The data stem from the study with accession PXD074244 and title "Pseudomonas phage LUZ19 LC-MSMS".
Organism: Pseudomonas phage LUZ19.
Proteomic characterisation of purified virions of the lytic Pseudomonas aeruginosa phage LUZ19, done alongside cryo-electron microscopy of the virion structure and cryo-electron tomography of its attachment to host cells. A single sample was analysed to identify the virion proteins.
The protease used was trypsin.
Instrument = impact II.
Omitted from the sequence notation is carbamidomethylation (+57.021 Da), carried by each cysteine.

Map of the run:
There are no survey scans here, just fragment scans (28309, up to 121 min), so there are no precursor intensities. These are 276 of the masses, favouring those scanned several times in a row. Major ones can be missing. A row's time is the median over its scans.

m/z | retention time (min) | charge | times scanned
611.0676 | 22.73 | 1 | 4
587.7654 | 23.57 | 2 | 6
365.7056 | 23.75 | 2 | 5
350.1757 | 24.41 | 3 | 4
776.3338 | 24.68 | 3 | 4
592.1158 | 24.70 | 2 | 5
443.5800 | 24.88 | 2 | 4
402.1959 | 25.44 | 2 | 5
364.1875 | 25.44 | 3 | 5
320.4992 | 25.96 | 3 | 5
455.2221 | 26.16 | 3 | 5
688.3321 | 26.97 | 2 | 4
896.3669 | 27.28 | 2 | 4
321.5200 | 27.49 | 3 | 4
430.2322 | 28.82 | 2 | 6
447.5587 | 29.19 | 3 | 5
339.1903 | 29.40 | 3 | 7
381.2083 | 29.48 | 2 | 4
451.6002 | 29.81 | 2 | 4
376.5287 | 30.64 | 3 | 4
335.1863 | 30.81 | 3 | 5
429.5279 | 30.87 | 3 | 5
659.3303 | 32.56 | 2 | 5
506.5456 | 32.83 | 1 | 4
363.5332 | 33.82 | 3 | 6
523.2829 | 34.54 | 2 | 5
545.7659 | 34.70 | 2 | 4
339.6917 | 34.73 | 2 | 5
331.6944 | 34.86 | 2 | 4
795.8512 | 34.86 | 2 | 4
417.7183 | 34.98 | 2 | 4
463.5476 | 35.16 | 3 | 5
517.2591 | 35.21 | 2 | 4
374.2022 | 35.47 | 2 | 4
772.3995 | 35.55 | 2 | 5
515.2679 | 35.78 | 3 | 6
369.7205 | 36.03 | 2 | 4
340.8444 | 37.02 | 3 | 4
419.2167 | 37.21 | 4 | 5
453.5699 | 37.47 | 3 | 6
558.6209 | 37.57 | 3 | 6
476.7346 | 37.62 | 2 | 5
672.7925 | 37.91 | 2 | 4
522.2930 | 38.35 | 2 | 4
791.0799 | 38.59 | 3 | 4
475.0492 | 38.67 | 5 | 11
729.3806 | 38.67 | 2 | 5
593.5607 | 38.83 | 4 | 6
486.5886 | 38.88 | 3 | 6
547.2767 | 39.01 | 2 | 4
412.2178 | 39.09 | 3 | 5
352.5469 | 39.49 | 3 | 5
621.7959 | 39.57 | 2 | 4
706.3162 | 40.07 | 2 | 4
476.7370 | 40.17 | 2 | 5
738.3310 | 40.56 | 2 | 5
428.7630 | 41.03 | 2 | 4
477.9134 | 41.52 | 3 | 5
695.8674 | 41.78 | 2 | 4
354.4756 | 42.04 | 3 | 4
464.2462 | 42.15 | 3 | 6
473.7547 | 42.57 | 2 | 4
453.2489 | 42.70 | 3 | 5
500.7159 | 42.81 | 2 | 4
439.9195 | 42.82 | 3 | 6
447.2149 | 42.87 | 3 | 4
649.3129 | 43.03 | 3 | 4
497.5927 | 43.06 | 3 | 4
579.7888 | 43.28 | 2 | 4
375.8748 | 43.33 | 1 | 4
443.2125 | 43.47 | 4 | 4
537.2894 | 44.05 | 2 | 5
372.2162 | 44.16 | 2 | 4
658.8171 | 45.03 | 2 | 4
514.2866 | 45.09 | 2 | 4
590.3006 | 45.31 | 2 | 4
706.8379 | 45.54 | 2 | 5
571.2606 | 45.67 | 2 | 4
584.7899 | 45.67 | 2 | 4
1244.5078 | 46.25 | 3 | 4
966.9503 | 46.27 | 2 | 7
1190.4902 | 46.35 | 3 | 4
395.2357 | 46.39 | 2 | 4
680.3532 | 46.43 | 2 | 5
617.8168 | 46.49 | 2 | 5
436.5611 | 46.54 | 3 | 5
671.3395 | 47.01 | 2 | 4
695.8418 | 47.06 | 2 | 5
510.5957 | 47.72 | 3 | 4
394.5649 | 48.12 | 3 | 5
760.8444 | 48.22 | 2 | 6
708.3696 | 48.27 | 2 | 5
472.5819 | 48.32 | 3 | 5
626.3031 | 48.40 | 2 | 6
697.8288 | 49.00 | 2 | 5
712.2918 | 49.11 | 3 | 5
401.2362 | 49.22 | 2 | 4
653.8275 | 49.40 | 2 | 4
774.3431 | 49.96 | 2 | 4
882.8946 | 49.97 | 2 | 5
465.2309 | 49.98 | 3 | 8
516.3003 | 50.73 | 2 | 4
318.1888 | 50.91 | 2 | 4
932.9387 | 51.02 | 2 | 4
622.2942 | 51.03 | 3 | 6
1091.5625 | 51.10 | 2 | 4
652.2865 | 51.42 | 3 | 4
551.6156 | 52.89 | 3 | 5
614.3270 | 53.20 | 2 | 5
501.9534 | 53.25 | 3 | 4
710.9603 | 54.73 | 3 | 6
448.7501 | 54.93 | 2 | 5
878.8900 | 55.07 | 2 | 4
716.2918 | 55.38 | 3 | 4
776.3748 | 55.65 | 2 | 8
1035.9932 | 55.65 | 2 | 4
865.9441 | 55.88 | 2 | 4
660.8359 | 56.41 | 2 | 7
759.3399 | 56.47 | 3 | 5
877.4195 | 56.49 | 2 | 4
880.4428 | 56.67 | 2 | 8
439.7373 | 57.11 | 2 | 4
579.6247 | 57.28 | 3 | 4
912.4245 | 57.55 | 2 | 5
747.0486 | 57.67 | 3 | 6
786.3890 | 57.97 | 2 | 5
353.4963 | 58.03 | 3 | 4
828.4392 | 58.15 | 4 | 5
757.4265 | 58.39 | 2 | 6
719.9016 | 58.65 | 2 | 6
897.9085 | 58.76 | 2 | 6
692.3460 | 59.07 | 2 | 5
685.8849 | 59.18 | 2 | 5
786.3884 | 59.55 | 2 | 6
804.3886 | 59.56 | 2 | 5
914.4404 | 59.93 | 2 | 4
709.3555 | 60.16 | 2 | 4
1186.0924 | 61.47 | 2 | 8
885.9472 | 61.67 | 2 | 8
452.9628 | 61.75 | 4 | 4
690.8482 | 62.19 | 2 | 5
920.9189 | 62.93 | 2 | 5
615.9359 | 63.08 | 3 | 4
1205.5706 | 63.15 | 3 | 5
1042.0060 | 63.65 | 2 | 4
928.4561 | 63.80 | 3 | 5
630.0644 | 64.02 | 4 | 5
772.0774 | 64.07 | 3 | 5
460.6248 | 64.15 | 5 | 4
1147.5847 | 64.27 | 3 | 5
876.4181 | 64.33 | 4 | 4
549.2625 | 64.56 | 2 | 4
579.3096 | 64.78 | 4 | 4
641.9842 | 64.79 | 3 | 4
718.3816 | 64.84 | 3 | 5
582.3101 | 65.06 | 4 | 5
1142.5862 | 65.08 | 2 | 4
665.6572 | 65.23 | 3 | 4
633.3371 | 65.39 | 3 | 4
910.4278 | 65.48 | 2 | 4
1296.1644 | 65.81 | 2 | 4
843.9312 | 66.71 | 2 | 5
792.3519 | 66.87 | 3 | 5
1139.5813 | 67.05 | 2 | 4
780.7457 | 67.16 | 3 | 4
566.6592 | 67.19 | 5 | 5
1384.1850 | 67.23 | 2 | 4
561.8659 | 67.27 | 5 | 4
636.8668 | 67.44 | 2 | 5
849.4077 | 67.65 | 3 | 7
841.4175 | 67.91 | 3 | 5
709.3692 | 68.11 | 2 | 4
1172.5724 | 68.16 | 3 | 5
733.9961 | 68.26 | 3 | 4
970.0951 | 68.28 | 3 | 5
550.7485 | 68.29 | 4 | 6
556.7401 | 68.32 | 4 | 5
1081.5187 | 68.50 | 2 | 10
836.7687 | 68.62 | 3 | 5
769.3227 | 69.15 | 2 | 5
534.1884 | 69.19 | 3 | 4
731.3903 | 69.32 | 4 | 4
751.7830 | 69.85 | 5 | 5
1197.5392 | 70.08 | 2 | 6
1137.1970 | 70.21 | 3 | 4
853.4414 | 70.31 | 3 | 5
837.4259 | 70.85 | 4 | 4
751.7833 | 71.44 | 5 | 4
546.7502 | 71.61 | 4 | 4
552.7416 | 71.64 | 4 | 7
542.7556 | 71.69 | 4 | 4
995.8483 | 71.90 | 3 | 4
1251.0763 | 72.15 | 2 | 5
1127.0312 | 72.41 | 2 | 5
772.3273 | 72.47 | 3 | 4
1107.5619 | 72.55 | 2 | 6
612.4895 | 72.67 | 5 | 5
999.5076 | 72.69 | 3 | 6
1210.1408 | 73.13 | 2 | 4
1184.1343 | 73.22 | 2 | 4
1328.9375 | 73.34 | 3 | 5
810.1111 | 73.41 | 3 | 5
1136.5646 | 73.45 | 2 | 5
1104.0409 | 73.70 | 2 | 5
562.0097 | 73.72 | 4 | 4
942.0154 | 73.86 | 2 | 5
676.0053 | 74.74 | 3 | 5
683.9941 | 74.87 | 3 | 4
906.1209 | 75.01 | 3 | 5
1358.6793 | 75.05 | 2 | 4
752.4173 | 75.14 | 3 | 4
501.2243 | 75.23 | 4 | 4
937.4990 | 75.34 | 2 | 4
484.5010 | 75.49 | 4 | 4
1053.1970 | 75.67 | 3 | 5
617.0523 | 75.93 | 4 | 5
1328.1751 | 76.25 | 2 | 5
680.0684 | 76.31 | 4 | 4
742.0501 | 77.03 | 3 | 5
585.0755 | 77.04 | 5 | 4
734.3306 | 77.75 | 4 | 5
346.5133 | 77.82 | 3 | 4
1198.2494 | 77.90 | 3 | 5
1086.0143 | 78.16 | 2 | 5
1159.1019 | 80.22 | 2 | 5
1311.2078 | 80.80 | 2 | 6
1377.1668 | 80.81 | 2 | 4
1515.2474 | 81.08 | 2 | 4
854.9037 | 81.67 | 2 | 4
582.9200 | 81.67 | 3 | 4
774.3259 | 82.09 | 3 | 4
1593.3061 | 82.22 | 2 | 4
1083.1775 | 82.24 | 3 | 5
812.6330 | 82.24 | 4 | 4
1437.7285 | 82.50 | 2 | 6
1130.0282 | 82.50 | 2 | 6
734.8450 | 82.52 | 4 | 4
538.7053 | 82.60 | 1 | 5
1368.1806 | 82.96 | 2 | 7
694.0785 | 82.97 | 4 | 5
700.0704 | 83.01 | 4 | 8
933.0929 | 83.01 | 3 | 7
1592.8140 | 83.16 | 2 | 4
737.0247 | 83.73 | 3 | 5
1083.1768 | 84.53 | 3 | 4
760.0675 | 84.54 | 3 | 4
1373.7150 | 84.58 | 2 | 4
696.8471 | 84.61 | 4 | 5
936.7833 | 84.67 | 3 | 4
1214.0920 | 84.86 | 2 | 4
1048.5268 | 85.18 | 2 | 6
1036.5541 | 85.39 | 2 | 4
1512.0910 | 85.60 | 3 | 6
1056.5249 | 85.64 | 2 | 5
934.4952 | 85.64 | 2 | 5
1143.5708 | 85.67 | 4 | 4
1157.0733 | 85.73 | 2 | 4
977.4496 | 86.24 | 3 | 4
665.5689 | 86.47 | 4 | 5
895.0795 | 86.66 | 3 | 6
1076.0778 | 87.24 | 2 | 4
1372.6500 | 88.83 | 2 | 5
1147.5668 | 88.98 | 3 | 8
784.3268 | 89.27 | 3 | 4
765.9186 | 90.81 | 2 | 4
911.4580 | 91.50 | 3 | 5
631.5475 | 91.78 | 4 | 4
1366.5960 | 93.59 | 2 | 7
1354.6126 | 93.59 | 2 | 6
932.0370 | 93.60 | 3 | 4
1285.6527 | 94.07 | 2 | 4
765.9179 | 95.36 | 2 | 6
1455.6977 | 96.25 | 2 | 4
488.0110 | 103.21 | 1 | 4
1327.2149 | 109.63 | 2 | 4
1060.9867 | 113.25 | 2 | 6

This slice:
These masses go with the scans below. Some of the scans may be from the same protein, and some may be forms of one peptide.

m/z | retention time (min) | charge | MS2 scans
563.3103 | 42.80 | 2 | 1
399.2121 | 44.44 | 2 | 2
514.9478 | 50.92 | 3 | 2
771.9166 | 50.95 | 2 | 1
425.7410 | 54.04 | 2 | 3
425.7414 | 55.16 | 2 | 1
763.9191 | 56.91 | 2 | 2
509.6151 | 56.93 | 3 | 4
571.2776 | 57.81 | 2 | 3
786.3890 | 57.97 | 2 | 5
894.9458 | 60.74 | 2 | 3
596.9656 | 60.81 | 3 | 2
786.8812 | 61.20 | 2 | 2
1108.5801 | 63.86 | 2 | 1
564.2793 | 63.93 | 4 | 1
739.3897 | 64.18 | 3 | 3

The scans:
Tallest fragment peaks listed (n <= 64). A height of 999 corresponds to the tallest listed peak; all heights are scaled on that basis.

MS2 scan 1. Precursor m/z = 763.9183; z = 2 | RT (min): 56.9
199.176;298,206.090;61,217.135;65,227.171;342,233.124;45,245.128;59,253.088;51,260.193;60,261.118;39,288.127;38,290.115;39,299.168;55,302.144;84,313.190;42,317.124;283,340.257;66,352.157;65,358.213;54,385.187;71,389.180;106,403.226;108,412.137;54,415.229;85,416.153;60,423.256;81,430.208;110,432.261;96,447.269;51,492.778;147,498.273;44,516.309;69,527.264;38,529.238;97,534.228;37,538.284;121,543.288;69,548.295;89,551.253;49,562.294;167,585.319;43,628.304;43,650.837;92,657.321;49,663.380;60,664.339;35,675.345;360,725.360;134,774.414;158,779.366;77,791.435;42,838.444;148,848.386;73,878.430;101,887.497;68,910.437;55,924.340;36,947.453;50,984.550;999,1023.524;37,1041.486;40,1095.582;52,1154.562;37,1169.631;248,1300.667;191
Call: LLMGQPLVHDYLK
Est. probability: 0.99
Could also be: none in contention
Protein: Tail tubular protein B (gp34, A9J7C0)
What each peak is:
260.193 → y2+ +LK
423.256 → y3+ +Y
538.284 → y4+ +D
675.345 → y5+ +H
774.414 → y6+ +V
887.497 → y7+ +L
984.550 → y8+ +P
492.778 → y8++
1169.631 → y10+ +GQ
585.319 → y10++
1300.667 → y11+ +M
650.837 → y11++
227.171 → b2+ +LL
358.213 → b3+ +M
543.288 → b5+ +GQ
1095.582 → y9-NH3+
548.295 → y9-NH3++
317.124 → internal MGQ
416.153 → internal HDY
430.208 → internal LMGQ
447.269 → internal PLVH
529.238 → internal HDYL
562.294 → internal PLVHD
725.360 → internal PLVHDY

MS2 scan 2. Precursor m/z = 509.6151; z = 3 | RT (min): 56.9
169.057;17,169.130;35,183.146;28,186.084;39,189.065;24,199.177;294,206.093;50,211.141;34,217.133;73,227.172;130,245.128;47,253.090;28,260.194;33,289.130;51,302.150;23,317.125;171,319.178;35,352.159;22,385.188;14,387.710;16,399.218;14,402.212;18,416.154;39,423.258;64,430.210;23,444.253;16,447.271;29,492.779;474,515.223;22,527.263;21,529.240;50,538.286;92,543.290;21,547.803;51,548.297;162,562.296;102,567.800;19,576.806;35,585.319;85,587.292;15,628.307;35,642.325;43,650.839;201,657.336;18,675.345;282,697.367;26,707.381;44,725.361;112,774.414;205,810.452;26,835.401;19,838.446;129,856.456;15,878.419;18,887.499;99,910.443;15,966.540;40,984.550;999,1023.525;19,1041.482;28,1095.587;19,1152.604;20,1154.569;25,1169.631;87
Same neutral mass as scan 1, at another charge and at about the same time. Shared peaks include scan 1's y5+, y6+, y7+, y8+, y8++, y10+, y10++ and y11++.
Call: LLMGQPLVHDYLK
Est. probability: 0.99
Could also be: none in contention
Protein: Tail tubular protein B (gp34, A9J7C0)
What each peak is:
260.194 → y2+ +LK
423.258 → y3+ +Y
538.286 → y4+ +D
675.345 → y5+ +H
774.414 → y6+ +V
387.710 → y6++
887.499 → y7+ +L
444.253 → y7++
984.550 → y8+ +P
492.779 → y8++
1169.631 → y10+ +GQ
585.319 → y10++
650.839 → y11++ +M
707.381 → y12++ +L
543.290 → b5+
657.336 → y5-H2O+
966.540 → y8-H2O+
1095.587 → y9-NH3+
547.803 → y9-H2O++
548.297 → y9-NH3++
1152.604 → y10-NH3+
576.806 → y10-NH3++
642.325 → y11-NH3++
302.150 → internal LMG
317.125 → internal MGQ
352.159 → internal VHD
416.154 → internal HDY
430.210 → internal LMGQ
447.271 → internal PLVH
515.223 → internal VHDY
529.240 → internal HDYL
562.296 → internal PLVHD
725.361 → internal PLVHDY

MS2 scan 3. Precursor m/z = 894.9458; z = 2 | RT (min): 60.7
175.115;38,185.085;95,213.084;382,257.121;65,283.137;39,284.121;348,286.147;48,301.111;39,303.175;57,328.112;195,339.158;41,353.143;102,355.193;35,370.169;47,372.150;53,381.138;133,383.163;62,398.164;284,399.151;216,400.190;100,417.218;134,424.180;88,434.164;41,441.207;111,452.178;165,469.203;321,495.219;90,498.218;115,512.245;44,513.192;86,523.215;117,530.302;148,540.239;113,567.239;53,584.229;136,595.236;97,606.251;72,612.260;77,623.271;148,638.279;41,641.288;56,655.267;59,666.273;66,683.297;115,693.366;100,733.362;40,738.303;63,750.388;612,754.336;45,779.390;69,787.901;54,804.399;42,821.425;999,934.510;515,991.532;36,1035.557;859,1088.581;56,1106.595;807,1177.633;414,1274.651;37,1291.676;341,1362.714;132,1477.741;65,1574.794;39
Call: VDPDANAATIAGYLNQR
Est. probability: 0.99
Could also be: none in contention
Protein: Tail tubular protein B (gp34, A9J7C0)
What each peak is:
303.175 → y2+ +QR
417.218 → y3+ +N
530.302 → y4+ +L
693.366 → y5+ +Y
750.388 → y6+ +G
821.425 → y7+ +A
934.510 → y8+ +I
1035.557 → y9+ +T
1106.595 → y10+ +A
1177.633 → y11+ +A
1291.676 → y12+ +N
1362.714 → y13+ +A
1477.741 → y14+ +D
1574.794 → y15+ +P
787.901 → y15++
498.218 → b5+
612.260 → b6+ +N
683.297 → b7+ +A
754.336 → b8+ +A
286.147 → y2-NH3+
400.190 → y3-NH3+
733.362 → y6-NH3+
804.399 → y7-NH3+
1088.581 → y10-H2O+
1274.651 → y12-NH3+
779.390 → y15-NH3++
595.236 → b6-NH3+
666.273 → b7-NH3+
328.112 → internal DPD
372.150 → internal DANA
398.164 → internal PDAN
399.151 → internal DPDA
469.203 → internal PDANA
540.239 → internal PDANAA

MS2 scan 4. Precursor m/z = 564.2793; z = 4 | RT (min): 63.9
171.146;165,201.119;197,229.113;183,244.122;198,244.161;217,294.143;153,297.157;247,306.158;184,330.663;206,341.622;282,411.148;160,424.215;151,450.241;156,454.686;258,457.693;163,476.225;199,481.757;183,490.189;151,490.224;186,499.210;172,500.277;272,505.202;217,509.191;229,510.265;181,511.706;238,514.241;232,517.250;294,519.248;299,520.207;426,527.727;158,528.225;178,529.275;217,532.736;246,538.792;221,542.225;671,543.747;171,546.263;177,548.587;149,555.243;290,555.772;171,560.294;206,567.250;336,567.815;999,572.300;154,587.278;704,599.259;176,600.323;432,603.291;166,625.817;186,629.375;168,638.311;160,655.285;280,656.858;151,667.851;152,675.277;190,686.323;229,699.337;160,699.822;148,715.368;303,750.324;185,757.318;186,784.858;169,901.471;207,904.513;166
Call: AATVADDLFIANLSVKPEADR, carrying a calcium ion in place of two protons (+37.947 Da) at an undetermined site
Est. probability: 0.40
Could also be: none in contention
Protein: Tail tubular protein B (gp34, A9J7C0), if the peptide is right
What each peak is:
490.224 → y4+
587.278 → y5+ +P
294.143 → y5++
715.368 → y6+ +K
901.471 → y8+ +SV
600.323 → y11++ +ANL
656.858 → y12++ +I

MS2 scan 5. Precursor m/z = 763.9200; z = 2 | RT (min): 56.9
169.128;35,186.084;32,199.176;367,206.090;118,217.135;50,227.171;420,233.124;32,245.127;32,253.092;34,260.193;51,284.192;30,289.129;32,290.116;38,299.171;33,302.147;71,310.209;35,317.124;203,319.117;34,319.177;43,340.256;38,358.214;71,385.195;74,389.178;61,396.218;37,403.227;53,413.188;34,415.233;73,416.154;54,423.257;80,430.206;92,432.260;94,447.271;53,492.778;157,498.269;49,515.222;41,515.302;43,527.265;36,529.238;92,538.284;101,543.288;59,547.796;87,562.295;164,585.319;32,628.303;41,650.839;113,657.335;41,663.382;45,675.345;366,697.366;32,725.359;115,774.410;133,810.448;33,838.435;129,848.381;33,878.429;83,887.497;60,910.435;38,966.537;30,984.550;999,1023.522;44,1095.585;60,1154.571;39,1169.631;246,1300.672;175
Same neutral mass as scan 2, at another charge and at about the same time. The peaks in common include that scan's y5+, y6+, y7+, y8+, y8++, y10+, y10++ and y11++.
Call: LLMGQPLVHDYLK
Est. probability: 0.99
Could also be: none in contention
Protein: Tail tubular protein B (gp34, A9J7C0)
What each peak is:
260.193 → y2+ +LK
423.257 → y3+ +Y
538.284 → y4+ +D
675.345 → y5+ +H
774.410 → y6+ +V
887.497 → y7+ +L
984.550 → y8+ +P
492.778 → y8++
1169.631 → y10+ +GQ
585.319 → y10++
1300.672 → y11+ +M
650.839 → y11++
227.171 → b2+ +LL
358.214 → b3+ +M
415.233 → b4+ +G
543.288 → b5+ +Q
657.335 → y5-H2O+
966.537 → y8-H2O+
1095.585 → y9-NH3+
547.796 → y9-H2O++
515.302 → a5+
253.092 → internal HD
310.209 → internal PLV
317.124 → internal MGQ
416.154 → internal HDY
447.271 → internal PLVH
515.222 → internal VHDY
529.238 → internal HDYL
562.295 → internal PLVHD
725.359 → internal PLVHDY

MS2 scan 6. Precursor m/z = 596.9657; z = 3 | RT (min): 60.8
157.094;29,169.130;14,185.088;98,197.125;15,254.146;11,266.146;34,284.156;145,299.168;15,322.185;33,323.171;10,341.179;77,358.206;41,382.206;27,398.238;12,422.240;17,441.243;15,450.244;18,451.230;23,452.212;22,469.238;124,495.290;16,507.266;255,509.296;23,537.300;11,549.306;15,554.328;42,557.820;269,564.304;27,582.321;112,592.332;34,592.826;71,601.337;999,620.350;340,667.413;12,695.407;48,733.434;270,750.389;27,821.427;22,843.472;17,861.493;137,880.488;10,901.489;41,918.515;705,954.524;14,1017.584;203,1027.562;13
Call: VDPDANAATIAGYLNQR
Est. probability: 0.60
Could also be: none in contention
Protein: Tail tubular protein B (gp34, A9J7C0), if the peptide is right
What each peak is:
750.389 → y6+
821.427 → y7+ +A
284.156 → a3+

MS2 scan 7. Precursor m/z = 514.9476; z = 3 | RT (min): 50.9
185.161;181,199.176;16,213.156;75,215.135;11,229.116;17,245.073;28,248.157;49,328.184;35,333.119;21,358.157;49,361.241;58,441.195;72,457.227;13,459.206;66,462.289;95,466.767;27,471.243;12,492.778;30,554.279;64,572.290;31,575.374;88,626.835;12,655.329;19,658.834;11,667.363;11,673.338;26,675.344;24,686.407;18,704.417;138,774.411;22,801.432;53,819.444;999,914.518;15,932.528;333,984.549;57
Relative to scan 5, this peptide measures about 16.00 Da heavier. Recurring here: scan 5's y5+, y6+, y8+ and y8++. Moved by the same mass, divided by the ion's charge: scan 5's y11++ to 658.834.
Call: LLM(ox)GQPLVHDYLK
Est. probability: 0.90
Could also be: none in contention
Protein: Tail tubular protein B (gp34, A9J7C0)
What each peak is:
675.344 → y5+
774.411 → y6+ +V
984.549 → y8+ +PL
492.778 → y8++
658.834 → y11++ +M(ox)GQ
626.835 → y11-CH4SO++

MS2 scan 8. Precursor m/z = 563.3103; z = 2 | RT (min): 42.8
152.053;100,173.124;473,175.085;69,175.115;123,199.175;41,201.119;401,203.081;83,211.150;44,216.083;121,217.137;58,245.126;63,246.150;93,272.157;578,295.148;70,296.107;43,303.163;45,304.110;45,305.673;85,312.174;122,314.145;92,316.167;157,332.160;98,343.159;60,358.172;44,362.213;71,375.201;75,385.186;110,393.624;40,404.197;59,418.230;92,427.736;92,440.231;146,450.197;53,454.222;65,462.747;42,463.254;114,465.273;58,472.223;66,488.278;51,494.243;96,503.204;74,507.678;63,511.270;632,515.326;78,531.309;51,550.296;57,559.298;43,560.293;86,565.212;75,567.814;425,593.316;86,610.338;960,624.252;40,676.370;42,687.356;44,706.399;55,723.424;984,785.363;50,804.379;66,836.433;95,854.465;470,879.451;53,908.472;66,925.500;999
Call: SIAMLVAQHR
Est. probability: 0.99
Could also be: none in contention
Protein: Tail tubular protein B (gp34, A9J7C0)
What each peak is:
175.115 → y1+ +R
312.174 → y2+ +H
440.231 → y3+ +Q
511.270 → y4+ +A
610.338 → y5+ +V
305.673 → y5++
723.424 → y6+ +L
362.213 → y6++
854.465 → y7+ +M
427.736 → y7++
925.500 → y8+ +A
463.254 → y8++
201.119 → b2+ +SI
272.157 → b3+ +A
295.148 → y2-NH3+
494.243 → y4-NH3+
593.316 → y5-NH3+
706.399 → y6-NH3+
908.472 → y8-NH3+
385.186 → b4-H2O+
173.124 → a2+
316.167 → internal IAM

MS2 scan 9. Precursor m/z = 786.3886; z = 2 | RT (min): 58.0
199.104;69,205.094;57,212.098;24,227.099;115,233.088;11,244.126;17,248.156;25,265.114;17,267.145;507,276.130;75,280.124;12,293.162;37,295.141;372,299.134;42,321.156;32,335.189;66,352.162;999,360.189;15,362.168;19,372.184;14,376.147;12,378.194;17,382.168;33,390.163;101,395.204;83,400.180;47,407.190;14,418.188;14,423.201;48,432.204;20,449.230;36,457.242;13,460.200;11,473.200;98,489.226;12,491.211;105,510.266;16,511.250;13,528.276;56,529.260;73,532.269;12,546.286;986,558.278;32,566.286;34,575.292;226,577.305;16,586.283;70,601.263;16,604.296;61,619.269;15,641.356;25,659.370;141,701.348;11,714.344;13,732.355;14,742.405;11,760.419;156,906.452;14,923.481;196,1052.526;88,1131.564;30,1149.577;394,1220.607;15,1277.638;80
Call: FFGAPEYTLPNSTK
Est. probability: 0.99
Could also be: none in contention
Protein: Tail tubular protein B (gp34, A9J7C0)
What each peak is:
248.156 → y2+ +TK
335.189 → y3+ +S
449.230 → y4+ +N
546.286 → y5+ +P
659.370 → y6+ +L
760.419 → y7+ +T
923.481 → y8+ +Y
1052.526 → y9+ +E
1149.577 → y10+ +P
575.292 → y10++
1220.607 → y11+ +A
1277.638 → y12+ +G
295.141 → b2+ +FF
352.162 → b3+ +G
423.201 → b4+ +A
432.204 → y4-NH3+
528.276 → y5-H2O+
529.260 → y5-NH3+
641.356 → y6-H2O+
742.405 → y7-H2O+
906.452 → y8-NH3+
1131.564 → y10-H2O+
566.286 → y10-H2O++
267.145 → a2+
395.204 → a4+
299.134 → internal PNS
390.163 → internal PEY
400.180 → internal PNST
491.211 → internal PEYT
604.296 → internal PEYTL
701.348 → internal PEYTLP

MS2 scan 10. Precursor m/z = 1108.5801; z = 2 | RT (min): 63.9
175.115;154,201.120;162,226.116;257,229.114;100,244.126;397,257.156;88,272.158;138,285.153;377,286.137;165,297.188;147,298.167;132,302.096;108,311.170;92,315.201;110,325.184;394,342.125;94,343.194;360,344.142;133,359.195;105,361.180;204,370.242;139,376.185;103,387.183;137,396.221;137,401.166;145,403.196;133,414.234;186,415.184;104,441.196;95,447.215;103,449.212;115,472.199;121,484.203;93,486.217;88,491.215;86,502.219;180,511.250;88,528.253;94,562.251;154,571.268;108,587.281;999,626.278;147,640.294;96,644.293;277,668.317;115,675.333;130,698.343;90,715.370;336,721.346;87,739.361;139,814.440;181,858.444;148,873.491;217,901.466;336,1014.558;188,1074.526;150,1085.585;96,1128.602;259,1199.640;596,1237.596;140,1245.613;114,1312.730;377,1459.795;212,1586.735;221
Call: AATVADDLFIANLSVKPEADR
Est. probability: 0.99
Could also be: none in contention
Protein: Tail tubular protein B (gp34, A9J7C0)
What each peak is:
361.180 → y3+ +ADR
587.281 → y5+ +PE
715.370 → y6+ +K
814.440 → y7+ +V
901.466 → y8+ +S
1014.558 → y9+ +L
1128.602 → y10+ +N
1199.640 → y11+ +A
1312.730 → y12+ +I
1459.795 → y13+ +F
244.126 → b3+ +AAT
343.194 → b4+ +V
414.234 → b5+ +A
644.293 → b7+ +DD
698.343 → y6-NH3+
226.116 → b3-H2O+
325.184 → b4-H2O+
396.221 → b5-H2O+
511.250 → b6-H2O+
626.278 → b7-H2O+
739.361 → b8-H2O+
315.201 → a4+
272.158 → internal ATV
286.137 → internal VAD
302.096 → internal ADD
376.185 → internal DLF
401.166 → internal VADD
415.184 → internal ADDL
491.215 → internal DDLF

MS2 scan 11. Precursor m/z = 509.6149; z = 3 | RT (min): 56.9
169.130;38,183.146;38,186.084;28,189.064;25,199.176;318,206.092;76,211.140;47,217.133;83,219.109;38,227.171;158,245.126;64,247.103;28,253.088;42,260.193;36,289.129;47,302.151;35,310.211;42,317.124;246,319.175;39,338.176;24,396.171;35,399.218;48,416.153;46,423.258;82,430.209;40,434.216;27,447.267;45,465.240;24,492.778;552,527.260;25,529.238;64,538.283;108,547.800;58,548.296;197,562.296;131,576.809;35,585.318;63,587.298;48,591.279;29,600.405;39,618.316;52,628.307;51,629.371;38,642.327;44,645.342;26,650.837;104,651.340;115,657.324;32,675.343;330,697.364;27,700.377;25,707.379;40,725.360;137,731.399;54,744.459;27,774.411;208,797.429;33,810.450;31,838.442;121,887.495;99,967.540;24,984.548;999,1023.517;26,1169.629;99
Same precursor as scan 2 and at about the same time. Shared peaks include that scan's y6+, y7+, y8+, y8++, y10+, y10++, y11++ and y12++.
Call: LLMGQPLVHDYLK
Est. probability: 0.99
Could also be: none in contention
Protein: Tail tubular protein B (gp34, A9J7C0)
What each peak is:
260.193 → y2+ +LK
423.258 → y3+ +Y
538.283 → y4+ +D
675.343 → y5+ +H
338.176 → y5++
774.411 → y6+ +V
887.495 → y7+ +L
984.548 → y8+ +P
492.778 → y8++
1169.629 → y10+ +GQ
585.318 → y10++
650.837 → y11++ +M
707.379 → y12++ +L
547.800 → y9-H2O++
548.296 → y9-NH3++
576.809 → y10-NH3++
642.327 → y11-NH3++
302.151 → internal LMG
310.211 → internal PLV
317.124 → internal MGQ
416.153 → internal HDY
430.209 → internal LMGQ
447.267 → internal PLVH
465.240 → internal LVHD
529.238 → internal HDYL
562.296 → internal PLVHD
725.360 → internal PLVHDY
651.340 → y11++ 13C

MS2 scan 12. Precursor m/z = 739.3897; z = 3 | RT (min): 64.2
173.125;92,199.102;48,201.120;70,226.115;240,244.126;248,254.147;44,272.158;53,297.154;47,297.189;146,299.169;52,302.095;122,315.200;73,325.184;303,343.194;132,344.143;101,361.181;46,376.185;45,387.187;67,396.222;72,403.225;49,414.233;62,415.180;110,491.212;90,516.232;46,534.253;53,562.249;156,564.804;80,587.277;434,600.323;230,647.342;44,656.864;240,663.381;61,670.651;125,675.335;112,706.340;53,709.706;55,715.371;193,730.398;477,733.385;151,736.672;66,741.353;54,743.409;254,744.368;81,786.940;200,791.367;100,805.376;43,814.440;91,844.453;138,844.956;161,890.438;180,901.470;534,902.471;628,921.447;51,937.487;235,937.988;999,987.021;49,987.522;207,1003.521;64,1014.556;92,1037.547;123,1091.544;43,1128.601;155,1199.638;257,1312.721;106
The same neutral mass as scan 10, in a different charge state and at about the same time. Shared peaks include that scan's y5+, y6+, y7+, y8+, y9+, y10+, y11+ and y12+.
Call: AATVADDLFIANLSVKPEADR
Est. probability: 0.99
Could also be: none in contention
Protein: Tail tubular protein B (gp34, A9J7C0)
What each peak is:
361.181 → y3+ +ADR
587.277 → y5+ +PE
715.371 → y6+ +K
814.440 → y7+ +V
901.470 → y8+ +S
1014.556 → y9+ +L
1128.601 → y10+ +N
564.804 → y10++
1199.638 → y11+ +A
600.323 → y11++
1312.721 → y12+ +I
656.864 → y12++
730.398 → y13++ +F
786.940 → y14++ +L
844.453 → y15++ +D
937.487 → y17++ +AD
987.021 → y18++ +V
1037.547 → y19++ +T
244.126 → b3+ +AAT
343.194 → b4+ +V
414.233 → b5+ +A
325.184 → b4-H2O+
396.222 → b5-H2O+
315.200 → a4+
733.385 → parent-H2O+++
272.158 → internal ATV
299.169 → internal IAN
302.095 → internal ADD
344.143 → internal DDL
376.185 → internal DLF
387.187 → internal TVAD
415.180 → internal ADDL
491.212 → internal DDLF
844.956 → y15++ 13C

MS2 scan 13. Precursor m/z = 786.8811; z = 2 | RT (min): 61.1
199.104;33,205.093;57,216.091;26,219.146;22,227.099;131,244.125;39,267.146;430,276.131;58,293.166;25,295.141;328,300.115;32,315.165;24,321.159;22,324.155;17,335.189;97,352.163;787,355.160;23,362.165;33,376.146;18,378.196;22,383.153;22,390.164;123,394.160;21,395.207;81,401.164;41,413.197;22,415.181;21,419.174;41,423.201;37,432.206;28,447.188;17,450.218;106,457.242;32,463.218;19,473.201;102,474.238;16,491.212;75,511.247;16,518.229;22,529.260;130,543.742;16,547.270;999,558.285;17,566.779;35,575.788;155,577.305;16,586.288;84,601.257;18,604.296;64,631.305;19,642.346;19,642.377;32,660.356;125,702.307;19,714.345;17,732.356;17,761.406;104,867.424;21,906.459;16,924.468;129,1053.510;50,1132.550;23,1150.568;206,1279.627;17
Relative to scan 9, the neutral mass is about 0.98 Da heavier. Recurring here: scan 9's b2+, b3+, b4+ and y3+. Shifted by that mass: that scan's y4+ to 450.218, y5+ to 547.270, y6+ to 660.356, y7+ to 761.406, y8+ to 924.468.
Call: FFGAPEYTLPN(deam)STK
Est. probability: 0.99
Could also be: none in contention
Protein: Tail tubular protein B (gp34, A9J7C0)
What each peak is:
335.189 → y3+ +STK
450.218 → y4+ +N(deam)
547.270 → y5+ +P
660.356 → y6+ +L
761.406 → y7+ +T
924.468 → y8+ +Y
1053.510 → y9+ +E
1150.568 → y10+ +P
575.788 → y10++
295.141 → b2+ +FF
352.163 → b3+ +G
423.201 → b4+ +A
432.206 → y4-H2O+
529.260 → y5-H2O+
642.346 → y6-H2O+
906.459 → y8-H2O+
1132.550 → y10-H2O+
566.779 → y10-H2O++
631.305 → y12-NH3++
267.146 → a2+
395.207 → a4+
276.131 → internal FGA
355.160 → internal GAPE
390.164 → internal PEY
394.160 → internal EYT
401.164 → internal PN(deam)ST
491.212 → internal PEYT
604.296 → internal PEYTL

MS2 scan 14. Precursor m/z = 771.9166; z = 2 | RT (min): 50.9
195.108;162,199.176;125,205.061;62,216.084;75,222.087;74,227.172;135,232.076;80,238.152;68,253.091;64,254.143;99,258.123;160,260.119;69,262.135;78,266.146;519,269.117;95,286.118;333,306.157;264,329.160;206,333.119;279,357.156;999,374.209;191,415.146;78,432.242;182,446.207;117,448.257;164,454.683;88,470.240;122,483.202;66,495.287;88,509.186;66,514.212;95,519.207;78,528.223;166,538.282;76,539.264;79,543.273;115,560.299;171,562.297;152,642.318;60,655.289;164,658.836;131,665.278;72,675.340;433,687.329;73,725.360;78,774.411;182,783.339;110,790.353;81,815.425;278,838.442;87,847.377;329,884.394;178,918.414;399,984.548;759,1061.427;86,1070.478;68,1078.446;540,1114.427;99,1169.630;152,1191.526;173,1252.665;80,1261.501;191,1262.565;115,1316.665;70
The same neutral mass as scan 7, at another charge and at about the same time. The peaks in common include scan 7's y5+, y6+, y8+ and y11++.
Call: LLM(ox)GQPLVHDYLK
Est. probability: 0.99
Could also be: none in contention
Protein: Tail tubular protein B (gp34, A9J7C0)
What each peak is:
538.282 → y4+
675.340 → y5+ +H
774.411 → y6+ +V
984.548 → y8+ +PL
1169.630 → y10+ +GQ
1316.665 → y11+ +M(ox)
658.836 → y11++
227.172 → b2+ +LL
374.209 → b3+ +M(ox)
642.318 → b11++
1252.665 → y11-CH4SO+
495.287 → b5-CH4SO+

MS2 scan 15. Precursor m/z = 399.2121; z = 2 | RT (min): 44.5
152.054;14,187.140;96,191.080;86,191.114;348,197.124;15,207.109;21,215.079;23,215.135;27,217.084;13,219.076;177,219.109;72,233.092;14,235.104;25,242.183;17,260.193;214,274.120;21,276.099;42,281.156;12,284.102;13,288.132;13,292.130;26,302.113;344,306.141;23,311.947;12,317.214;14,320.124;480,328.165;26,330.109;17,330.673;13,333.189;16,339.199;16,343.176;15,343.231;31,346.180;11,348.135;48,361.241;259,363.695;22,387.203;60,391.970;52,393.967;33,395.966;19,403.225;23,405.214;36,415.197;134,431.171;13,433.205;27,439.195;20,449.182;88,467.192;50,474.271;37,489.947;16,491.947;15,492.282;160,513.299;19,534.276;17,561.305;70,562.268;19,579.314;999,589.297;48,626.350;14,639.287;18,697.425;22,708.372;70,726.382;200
Call: AFSMTIK
Est. probability: 0.99
Could also be: none in contention
Protein: Tail tubular protein B (gp34, A9J7C0)
What each peak is:
260.193 → y2+ +IK
361.241 → y3+ +T
492.282 → y4+ +M
579.314 → y5+ +S
726.382 → y6+ +F
363.695 → y6++
219.109 → b2+ +AF
306.141 → b3+ +S
242.183 → y2-H2O+
343.231 → y3-H2O+
474.271 → y4-H2O+
561.305 → y5-H2O+
281.156 → y5-H2O++
708.372 → y6-H2O+
288.132 → b3-H2O+
191.114 → a2+
233.092 → internal MT
235.104 → internal FS
302.113 → internal SMT-H2O
320.124 → internal SMT
328.165 → internal MTI-H2O
346.180 → internal MTI
433.205 → internal SMTI
467.192 → internal FSMT

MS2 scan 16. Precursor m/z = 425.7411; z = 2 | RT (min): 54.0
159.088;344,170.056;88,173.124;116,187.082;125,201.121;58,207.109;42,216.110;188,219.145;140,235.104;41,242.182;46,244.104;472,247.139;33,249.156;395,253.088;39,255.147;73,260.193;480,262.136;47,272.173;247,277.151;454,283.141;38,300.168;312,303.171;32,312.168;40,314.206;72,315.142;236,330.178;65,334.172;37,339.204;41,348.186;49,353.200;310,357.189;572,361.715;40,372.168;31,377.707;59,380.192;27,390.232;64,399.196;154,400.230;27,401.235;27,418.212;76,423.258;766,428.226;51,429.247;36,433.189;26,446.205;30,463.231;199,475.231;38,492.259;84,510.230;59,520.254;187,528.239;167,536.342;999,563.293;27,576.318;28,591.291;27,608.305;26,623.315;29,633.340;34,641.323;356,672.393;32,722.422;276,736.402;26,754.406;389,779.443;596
Call: AGWLYIK
Est. probability: 0.98
Could also be: none in contention
Protein: Tail tubular protein B (gp34, A9J7C0)
What each peak is:
260.193 → y2+ +IK
423.258 → y3+ +Y
536.342 → y4+ +L
722.422 → y5+ +W
361.715 → y5++
779.443 → y6+ +G
315.142 → b3+ +AGW
428.226 → b4+ +L
591.291 → b5+ +Y
353.200 → y5-NH3++
400.230 → a4+
563.293 → a5+
357.189 → internal GWL
463.231 → internal WLY
520.254 → internal GWLY
576.318 → internal WLYI

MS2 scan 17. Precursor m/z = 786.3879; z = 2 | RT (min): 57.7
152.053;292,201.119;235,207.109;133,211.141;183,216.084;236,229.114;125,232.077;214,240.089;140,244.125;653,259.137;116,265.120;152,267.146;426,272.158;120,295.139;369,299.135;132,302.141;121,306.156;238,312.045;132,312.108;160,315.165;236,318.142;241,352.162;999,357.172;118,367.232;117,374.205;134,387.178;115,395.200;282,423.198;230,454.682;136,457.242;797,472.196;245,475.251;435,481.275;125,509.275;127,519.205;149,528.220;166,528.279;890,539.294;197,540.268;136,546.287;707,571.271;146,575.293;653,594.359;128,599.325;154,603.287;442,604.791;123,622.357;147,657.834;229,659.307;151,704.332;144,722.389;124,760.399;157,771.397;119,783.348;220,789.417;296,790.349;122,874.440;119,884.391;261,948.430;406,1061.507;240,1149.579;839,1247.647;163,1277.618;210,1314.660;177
Same precursor as scan 9 and at about the same time. Shared peaks include that scan's b2+, b3+, b4+, y5+, y10+, y10++ and y12+.
Call: FFGAPEYTLPNSTK
Est. probability: 0.90
Could also be: none in contention
Protein: Tail tubular protein B (gp34, A9J7C0)
What each peak is:
546.287 → y5+
760.399 → y7+ +TL
1149.579 → y10+ +PEY
575.293 → y10++
1277.618 → y12+ +GA
295.139 → b2+ +FF
352.162 → b3+ +G
423.198 → b4+ +A
528.279 → y5-H2O+
704.332 → y13-NH3++
267.146 → a2+
475.251 → internal YTLP

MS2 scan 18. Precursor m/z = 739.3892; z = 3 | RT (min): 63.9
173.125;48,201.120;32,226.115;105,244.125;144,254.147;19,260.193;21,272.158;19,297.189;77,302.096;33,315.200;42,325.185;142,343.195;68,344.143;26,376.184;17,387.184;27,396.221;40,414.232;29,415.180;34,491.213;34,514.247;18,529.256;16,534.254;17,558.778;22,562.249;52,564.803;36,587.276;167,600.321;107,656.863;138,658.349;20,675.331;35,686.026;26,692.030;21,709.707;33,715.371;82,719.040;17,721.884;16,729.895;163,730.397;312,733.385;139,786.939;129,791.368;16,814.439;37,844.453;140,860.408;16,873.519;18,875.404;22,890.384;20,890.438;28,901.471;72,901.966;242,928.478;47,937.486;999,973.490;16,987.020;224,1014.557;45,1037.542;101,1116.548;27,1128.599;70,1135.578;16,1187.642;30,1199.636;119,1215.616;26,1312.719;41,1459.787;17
Same neutral mass as scan 10, in a different charge state and at about the same time. The peaks in common include scan 10's y6+, y7+, y8+, y9+, y10+, y11+, y12+ and y13+.
Call: AATVADDLFIANLSVKPEADR
Est. probability: 0.99
Could also be: none in contention
Protein: Tail tubular protein B (gp34, A9J7C0)
What each peak is:
587.276 → y5+
715.371 → y6+ +K
814.439 → y7+ +V
901.471 → y8+ +S
1014.557 → y9+ +L
1128.599 → y10+ +N
564.803 → y10++
1199.636 → y11+ +A
600.321 → y11++
1312.719 → y12+ +I
656.863 → y12++
1459.787 → y13+ +F
730.397 → y13++
786.939 → y14++ +L
844.453 → y15++ +D
901.966 → y16++ +D
937.486 → y17++ +A
987.020 → y18++ +V
658.349 → y18+++
1037.542 → y19++ +T
692.030 → y19+++
244.125 → b3+ +AAT
343.195 → b4+ +V
414.232 → b5+ +A
529.256 → b6+ +D
721.884 → y13-NH3++
226.115 → b3-H2O+
325.185 → b4-H2O+
396.221 → b5-H2O+
315.200 → a4+
733.385 → parent-H2O+++
272.158 → internal ATV
302.096 → internal ADD
344.143 → internal DDL
376.184 → internal DLF
387.184 → internal TVAD
415.180 → internal ADDL
491.213 → internal DDLF

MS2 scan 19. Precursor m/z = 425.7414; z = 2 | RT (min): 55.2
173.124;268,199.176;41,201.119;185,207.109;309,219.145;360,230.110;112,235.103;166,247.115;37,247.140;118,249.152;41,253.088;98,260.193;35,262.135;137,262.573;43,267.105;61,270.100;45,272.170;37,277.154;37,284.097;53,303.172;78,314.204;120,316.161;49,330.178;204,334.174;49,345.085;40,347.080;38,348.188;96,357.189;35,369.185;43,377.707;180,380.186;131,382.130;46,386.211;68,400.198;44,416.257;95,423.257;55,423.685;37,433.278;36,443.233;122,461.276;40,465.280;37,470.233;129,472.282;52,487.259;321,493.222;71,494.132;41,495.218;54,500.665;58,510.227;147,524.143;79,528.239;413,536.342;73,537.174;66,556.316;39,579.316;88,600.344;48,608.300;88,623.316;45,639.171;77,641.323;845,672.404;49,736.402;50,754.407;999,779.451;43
Same precursor as scan 16. Recurring here: that scan's y2+, y3+, y4+ and y6+.
Call: AGWLYIK
Est. probability: 0.65
Could also be: none in contention
Protein: Tail tubular protein B (gp34, A9J7C0), if the peptide is right
What each peak is:
260.193 → y2+ +IK
423.257 → y3+ +Y
536.342 → y4+ +L
779.451 → y6+ +GW

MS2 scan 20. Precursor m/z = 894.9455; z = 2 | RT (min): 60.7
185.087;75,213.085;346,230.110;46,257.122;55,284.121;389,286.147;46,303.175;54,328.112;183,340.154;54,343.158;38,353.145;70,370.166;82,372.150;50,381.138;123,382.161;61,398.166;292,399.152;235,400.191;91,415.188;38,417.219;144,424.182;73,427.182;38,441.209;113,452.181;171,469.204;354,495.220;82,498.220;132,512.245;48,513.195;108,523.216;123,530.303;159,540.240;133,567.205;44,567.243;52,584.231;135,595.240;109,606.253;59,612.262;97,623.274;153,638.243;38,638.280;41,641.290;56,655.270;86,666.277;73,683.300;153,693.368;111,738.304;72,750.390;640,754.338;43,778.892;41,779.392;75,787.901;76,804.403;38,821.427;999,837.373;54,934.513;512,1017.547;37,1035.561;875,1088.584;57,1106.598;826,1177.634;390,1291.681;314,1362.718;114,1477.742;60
The same precursor as scan 3 and at about the same time. The peaks in common include scan 3's y8+, y9+, y10+, y11+, y12+, y13+, y14+ and y15++.
Call: VDPDANAATIAGYLNQR
Est. probability: 0.99
Could also be: none in contention
Protein: Tail tubular protein B (gp34, A9J7C0)
What each peak is:
303.175 → y2+ +QR
417.219 → y3+ +N
530.303 → y4+ +L
693.368 → y5+ +Y
750.390 → y6+ +G
821.427 → y7+ +A
934.513 → y8+ +I
1035.561 → y9+ +T
1106.598 → y10+ +A
1177.634 → y11+ +A
1291.681 → y12+ +N
1362.718 → y13+ +A
1477.742 → y14+ +D
787.901 → y15++ +P
427.182 → b4+
498.220 → b5+ +A
612.262 → b6+ +N
683.300 → b7+ +A
754.338 → b8+ +A
400.191 → y3-NH3+
804.403 → y7-NH3+
1017.547 → y9-H2O+
1088.584 → y10-H2O+
778.892 → y15-H2O++
779.392 → y15-NH3++
595.240 → b6-NH3+
666.277 → b7-NH3+
837.373 → b9-H2O+
328.112 → internal DPD
372.150 → internal DANA
398.166 → internal PDAN
399.152 → internal DPDA
469.204 → internal PDANA
540.240 → internal PDANAA

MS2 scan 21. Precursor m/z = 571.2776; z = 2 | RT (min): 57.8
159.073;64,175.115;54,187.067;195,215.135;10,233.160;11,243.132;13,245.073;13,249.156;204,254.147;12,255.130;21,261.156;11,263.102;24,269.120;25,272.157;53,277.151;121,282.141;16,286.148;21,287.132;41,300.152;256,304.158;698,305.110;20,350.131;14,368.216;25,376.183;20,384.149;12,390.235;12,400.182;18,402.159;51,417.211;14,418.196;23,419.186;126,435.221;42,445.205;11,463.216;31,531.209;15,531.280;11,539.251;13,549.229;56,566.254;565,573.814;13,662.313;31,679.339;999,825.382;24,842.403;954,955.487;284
Call: GELYLFDER
Est. probability: 0.99
Could also be: none in contention
Protein: Tail tubular protein B (gp34, A9J7C0)
What each peak is:
175.115 → y1+ +R
304.158 → y2+ +E
419.186 → y3+ +D
566.254 → y4+ +F
679.339 → y5+ +L
842.403 → y6+ +Y
955.487 → y7+ +L
187.067 → b2+ +GE
300.152 → b3+ +L
463.216 → b4+ +Y
286.148 → y2-H2O+
287.132 → y2-NH3+
402.159 → y3-NH3+
549.229 → y4-NH3+
662.313 → y5-NH3+
825.382 → y6-NH3+
282.141 → b3-H2O+
445.205 → b4-H2O+
159.073 → a2+
272.157 → a3+
435.221 → a4+
243.132 → internal EL
245.073 → internal DE
263.102 → internal FD
277.151 → internal LY
376.183 → internal LFD
390.235 → internal LYL
539.251 → internal YLFD

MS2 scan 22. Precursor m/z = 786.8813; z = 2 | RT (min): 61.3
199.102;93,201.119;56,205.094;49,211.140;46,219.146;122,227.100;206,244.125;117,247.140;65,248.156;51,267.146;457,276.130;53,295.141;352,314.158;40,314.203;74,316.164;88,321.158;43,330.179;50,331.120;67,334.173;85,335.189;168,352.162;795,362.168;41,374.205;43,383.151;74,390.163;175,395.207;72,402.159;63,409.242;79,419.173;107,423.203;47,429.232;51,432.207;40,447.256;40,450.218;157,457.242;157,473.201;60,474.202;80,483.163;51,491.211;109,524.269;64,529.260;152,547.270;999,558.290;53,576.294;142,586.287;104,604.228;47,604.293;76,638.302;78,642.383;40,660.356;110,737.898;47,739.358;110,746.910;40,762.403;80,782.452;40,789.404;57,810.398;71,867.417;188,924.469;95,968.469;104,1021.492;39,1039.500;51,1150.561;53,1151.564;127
The same precursor as scan 13 and at about the same time. The peaks in common include scan 13's b3+, b4+, y3+, y4+, y5+, y6+, y8+ and y10+.
Call: FFGAPEYTLPN(deam)STK
Est. probability: 0.99
Could also be: none in contention
Protein: Tail tubular protein B (gp34, A9J7C0)
What each peak is:
248.156 → y2+ +TK
335.189 → y3+ +S
450.218 → y4+ +N(deam)
547.270 → y5+ +P
660.356 → y6+ +L
924.469 → y8+ +YT
1150.561 → y10+ +PE
295.141 → b2+ +FF
352.162 → b3+ +G
423.203 → b4+ +A
432.207 → y4-H2O+
529.260 → y5-H2O+
267.146 → a2+
395.207 → a4+
227.100 → internal PE
390.163 → internal PEY
491.211 → internal PEYT
604.293 → internal PEYTL

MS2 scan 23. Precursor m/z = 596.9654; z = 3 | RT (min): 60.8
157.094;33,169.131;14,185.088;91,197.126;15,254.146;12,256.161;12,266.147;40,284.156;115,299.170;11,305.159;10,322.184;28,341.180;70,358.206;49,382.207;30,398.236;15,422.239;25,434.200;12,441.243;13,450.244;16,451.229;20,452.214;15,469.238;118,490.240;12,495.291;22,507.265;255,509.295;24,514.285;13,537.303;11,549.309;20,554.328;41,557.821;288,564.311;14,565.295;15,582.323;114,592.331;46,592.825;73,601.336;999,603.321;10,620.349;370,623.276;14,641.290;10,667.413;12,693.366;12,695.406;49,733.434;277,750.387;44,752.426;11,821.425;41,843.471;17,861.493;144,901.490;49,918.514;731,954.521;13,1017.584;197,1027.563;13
Same neutral mass as scan 20, in a different charge state and at about the same time. Shared peaks include scan 20's y5+, y6+ and y7+.
Call: VDPDANAATIAGYLNQR
Est. probability: 0.60
Could also be: none in contention
Protein: Tail tubular protein B (gp34, A9J7C0), if the peptide is right
What each peak is:
693.366 → y5+
750.387 → y6+ +G
821.425 → y7+ +A
284.156 → a3+

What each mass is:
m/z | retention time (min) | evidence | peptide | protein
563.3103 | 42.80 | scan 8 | SIAMLVAQHR | gp34
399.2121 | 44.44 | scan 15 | AFSMTIK | gp34
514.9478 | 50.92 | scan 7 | LLM(ox)GQPLVHDYLK | gp34
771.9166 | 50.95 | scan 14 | LLM(ox)GQPLVHDYLK | gp34
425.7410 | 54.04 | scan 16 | AGWLYIK | gp34
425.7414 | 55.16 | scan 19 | AGWLYIK (uncertain) | gp34, if the peptide is right
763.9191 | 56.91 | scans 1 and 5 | LLMGQPLVHDYLK | gp34
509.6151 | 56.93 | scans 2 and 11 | LLMGQPLVHDYLK | gp34
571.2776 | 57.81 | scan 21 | GELYLFDER | gp34
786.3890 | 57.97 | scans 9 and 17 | FFGAPEYTLPNSTK | gp34
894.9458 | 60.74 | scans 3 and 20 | VDPDANAATIAGYLNQR | gp34
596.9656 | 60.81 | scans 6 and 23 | VDPDANAATIAGYLNQR (uncertain) | gp34, if the peptide is right
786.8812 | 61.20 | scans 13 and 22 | FFGAPEYTLPN(deam)STK | gp34
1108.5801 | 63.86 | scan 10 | AATVADDLFIANLSVKPEADR | gp34
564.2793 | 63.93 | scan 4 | AATVADDLFIANLSVKPEADR + a calcium ion in place of two protons (+37.947 Da) (site open) (only a guess) | gp34, if the peptide is right
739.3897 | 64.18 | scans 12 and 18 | AATVADDLFIANLSVKPEADR | gp34

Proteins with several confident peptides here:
- Scans 1, 2, 3, 5, 7, 8, 9, 10, 11, 12, 13, 14, 15, 16, 17, 18, 20, 21 and 22: 8 peptides of Tail tubular protein B (gp34, A9J7C0). These scans cover residues 75-93, 97-109, 118-138, 149-155, 162-168, 216-229 and 234-250 of its 826 residues. Scans 4, 6, 19 and 23 may belong here too.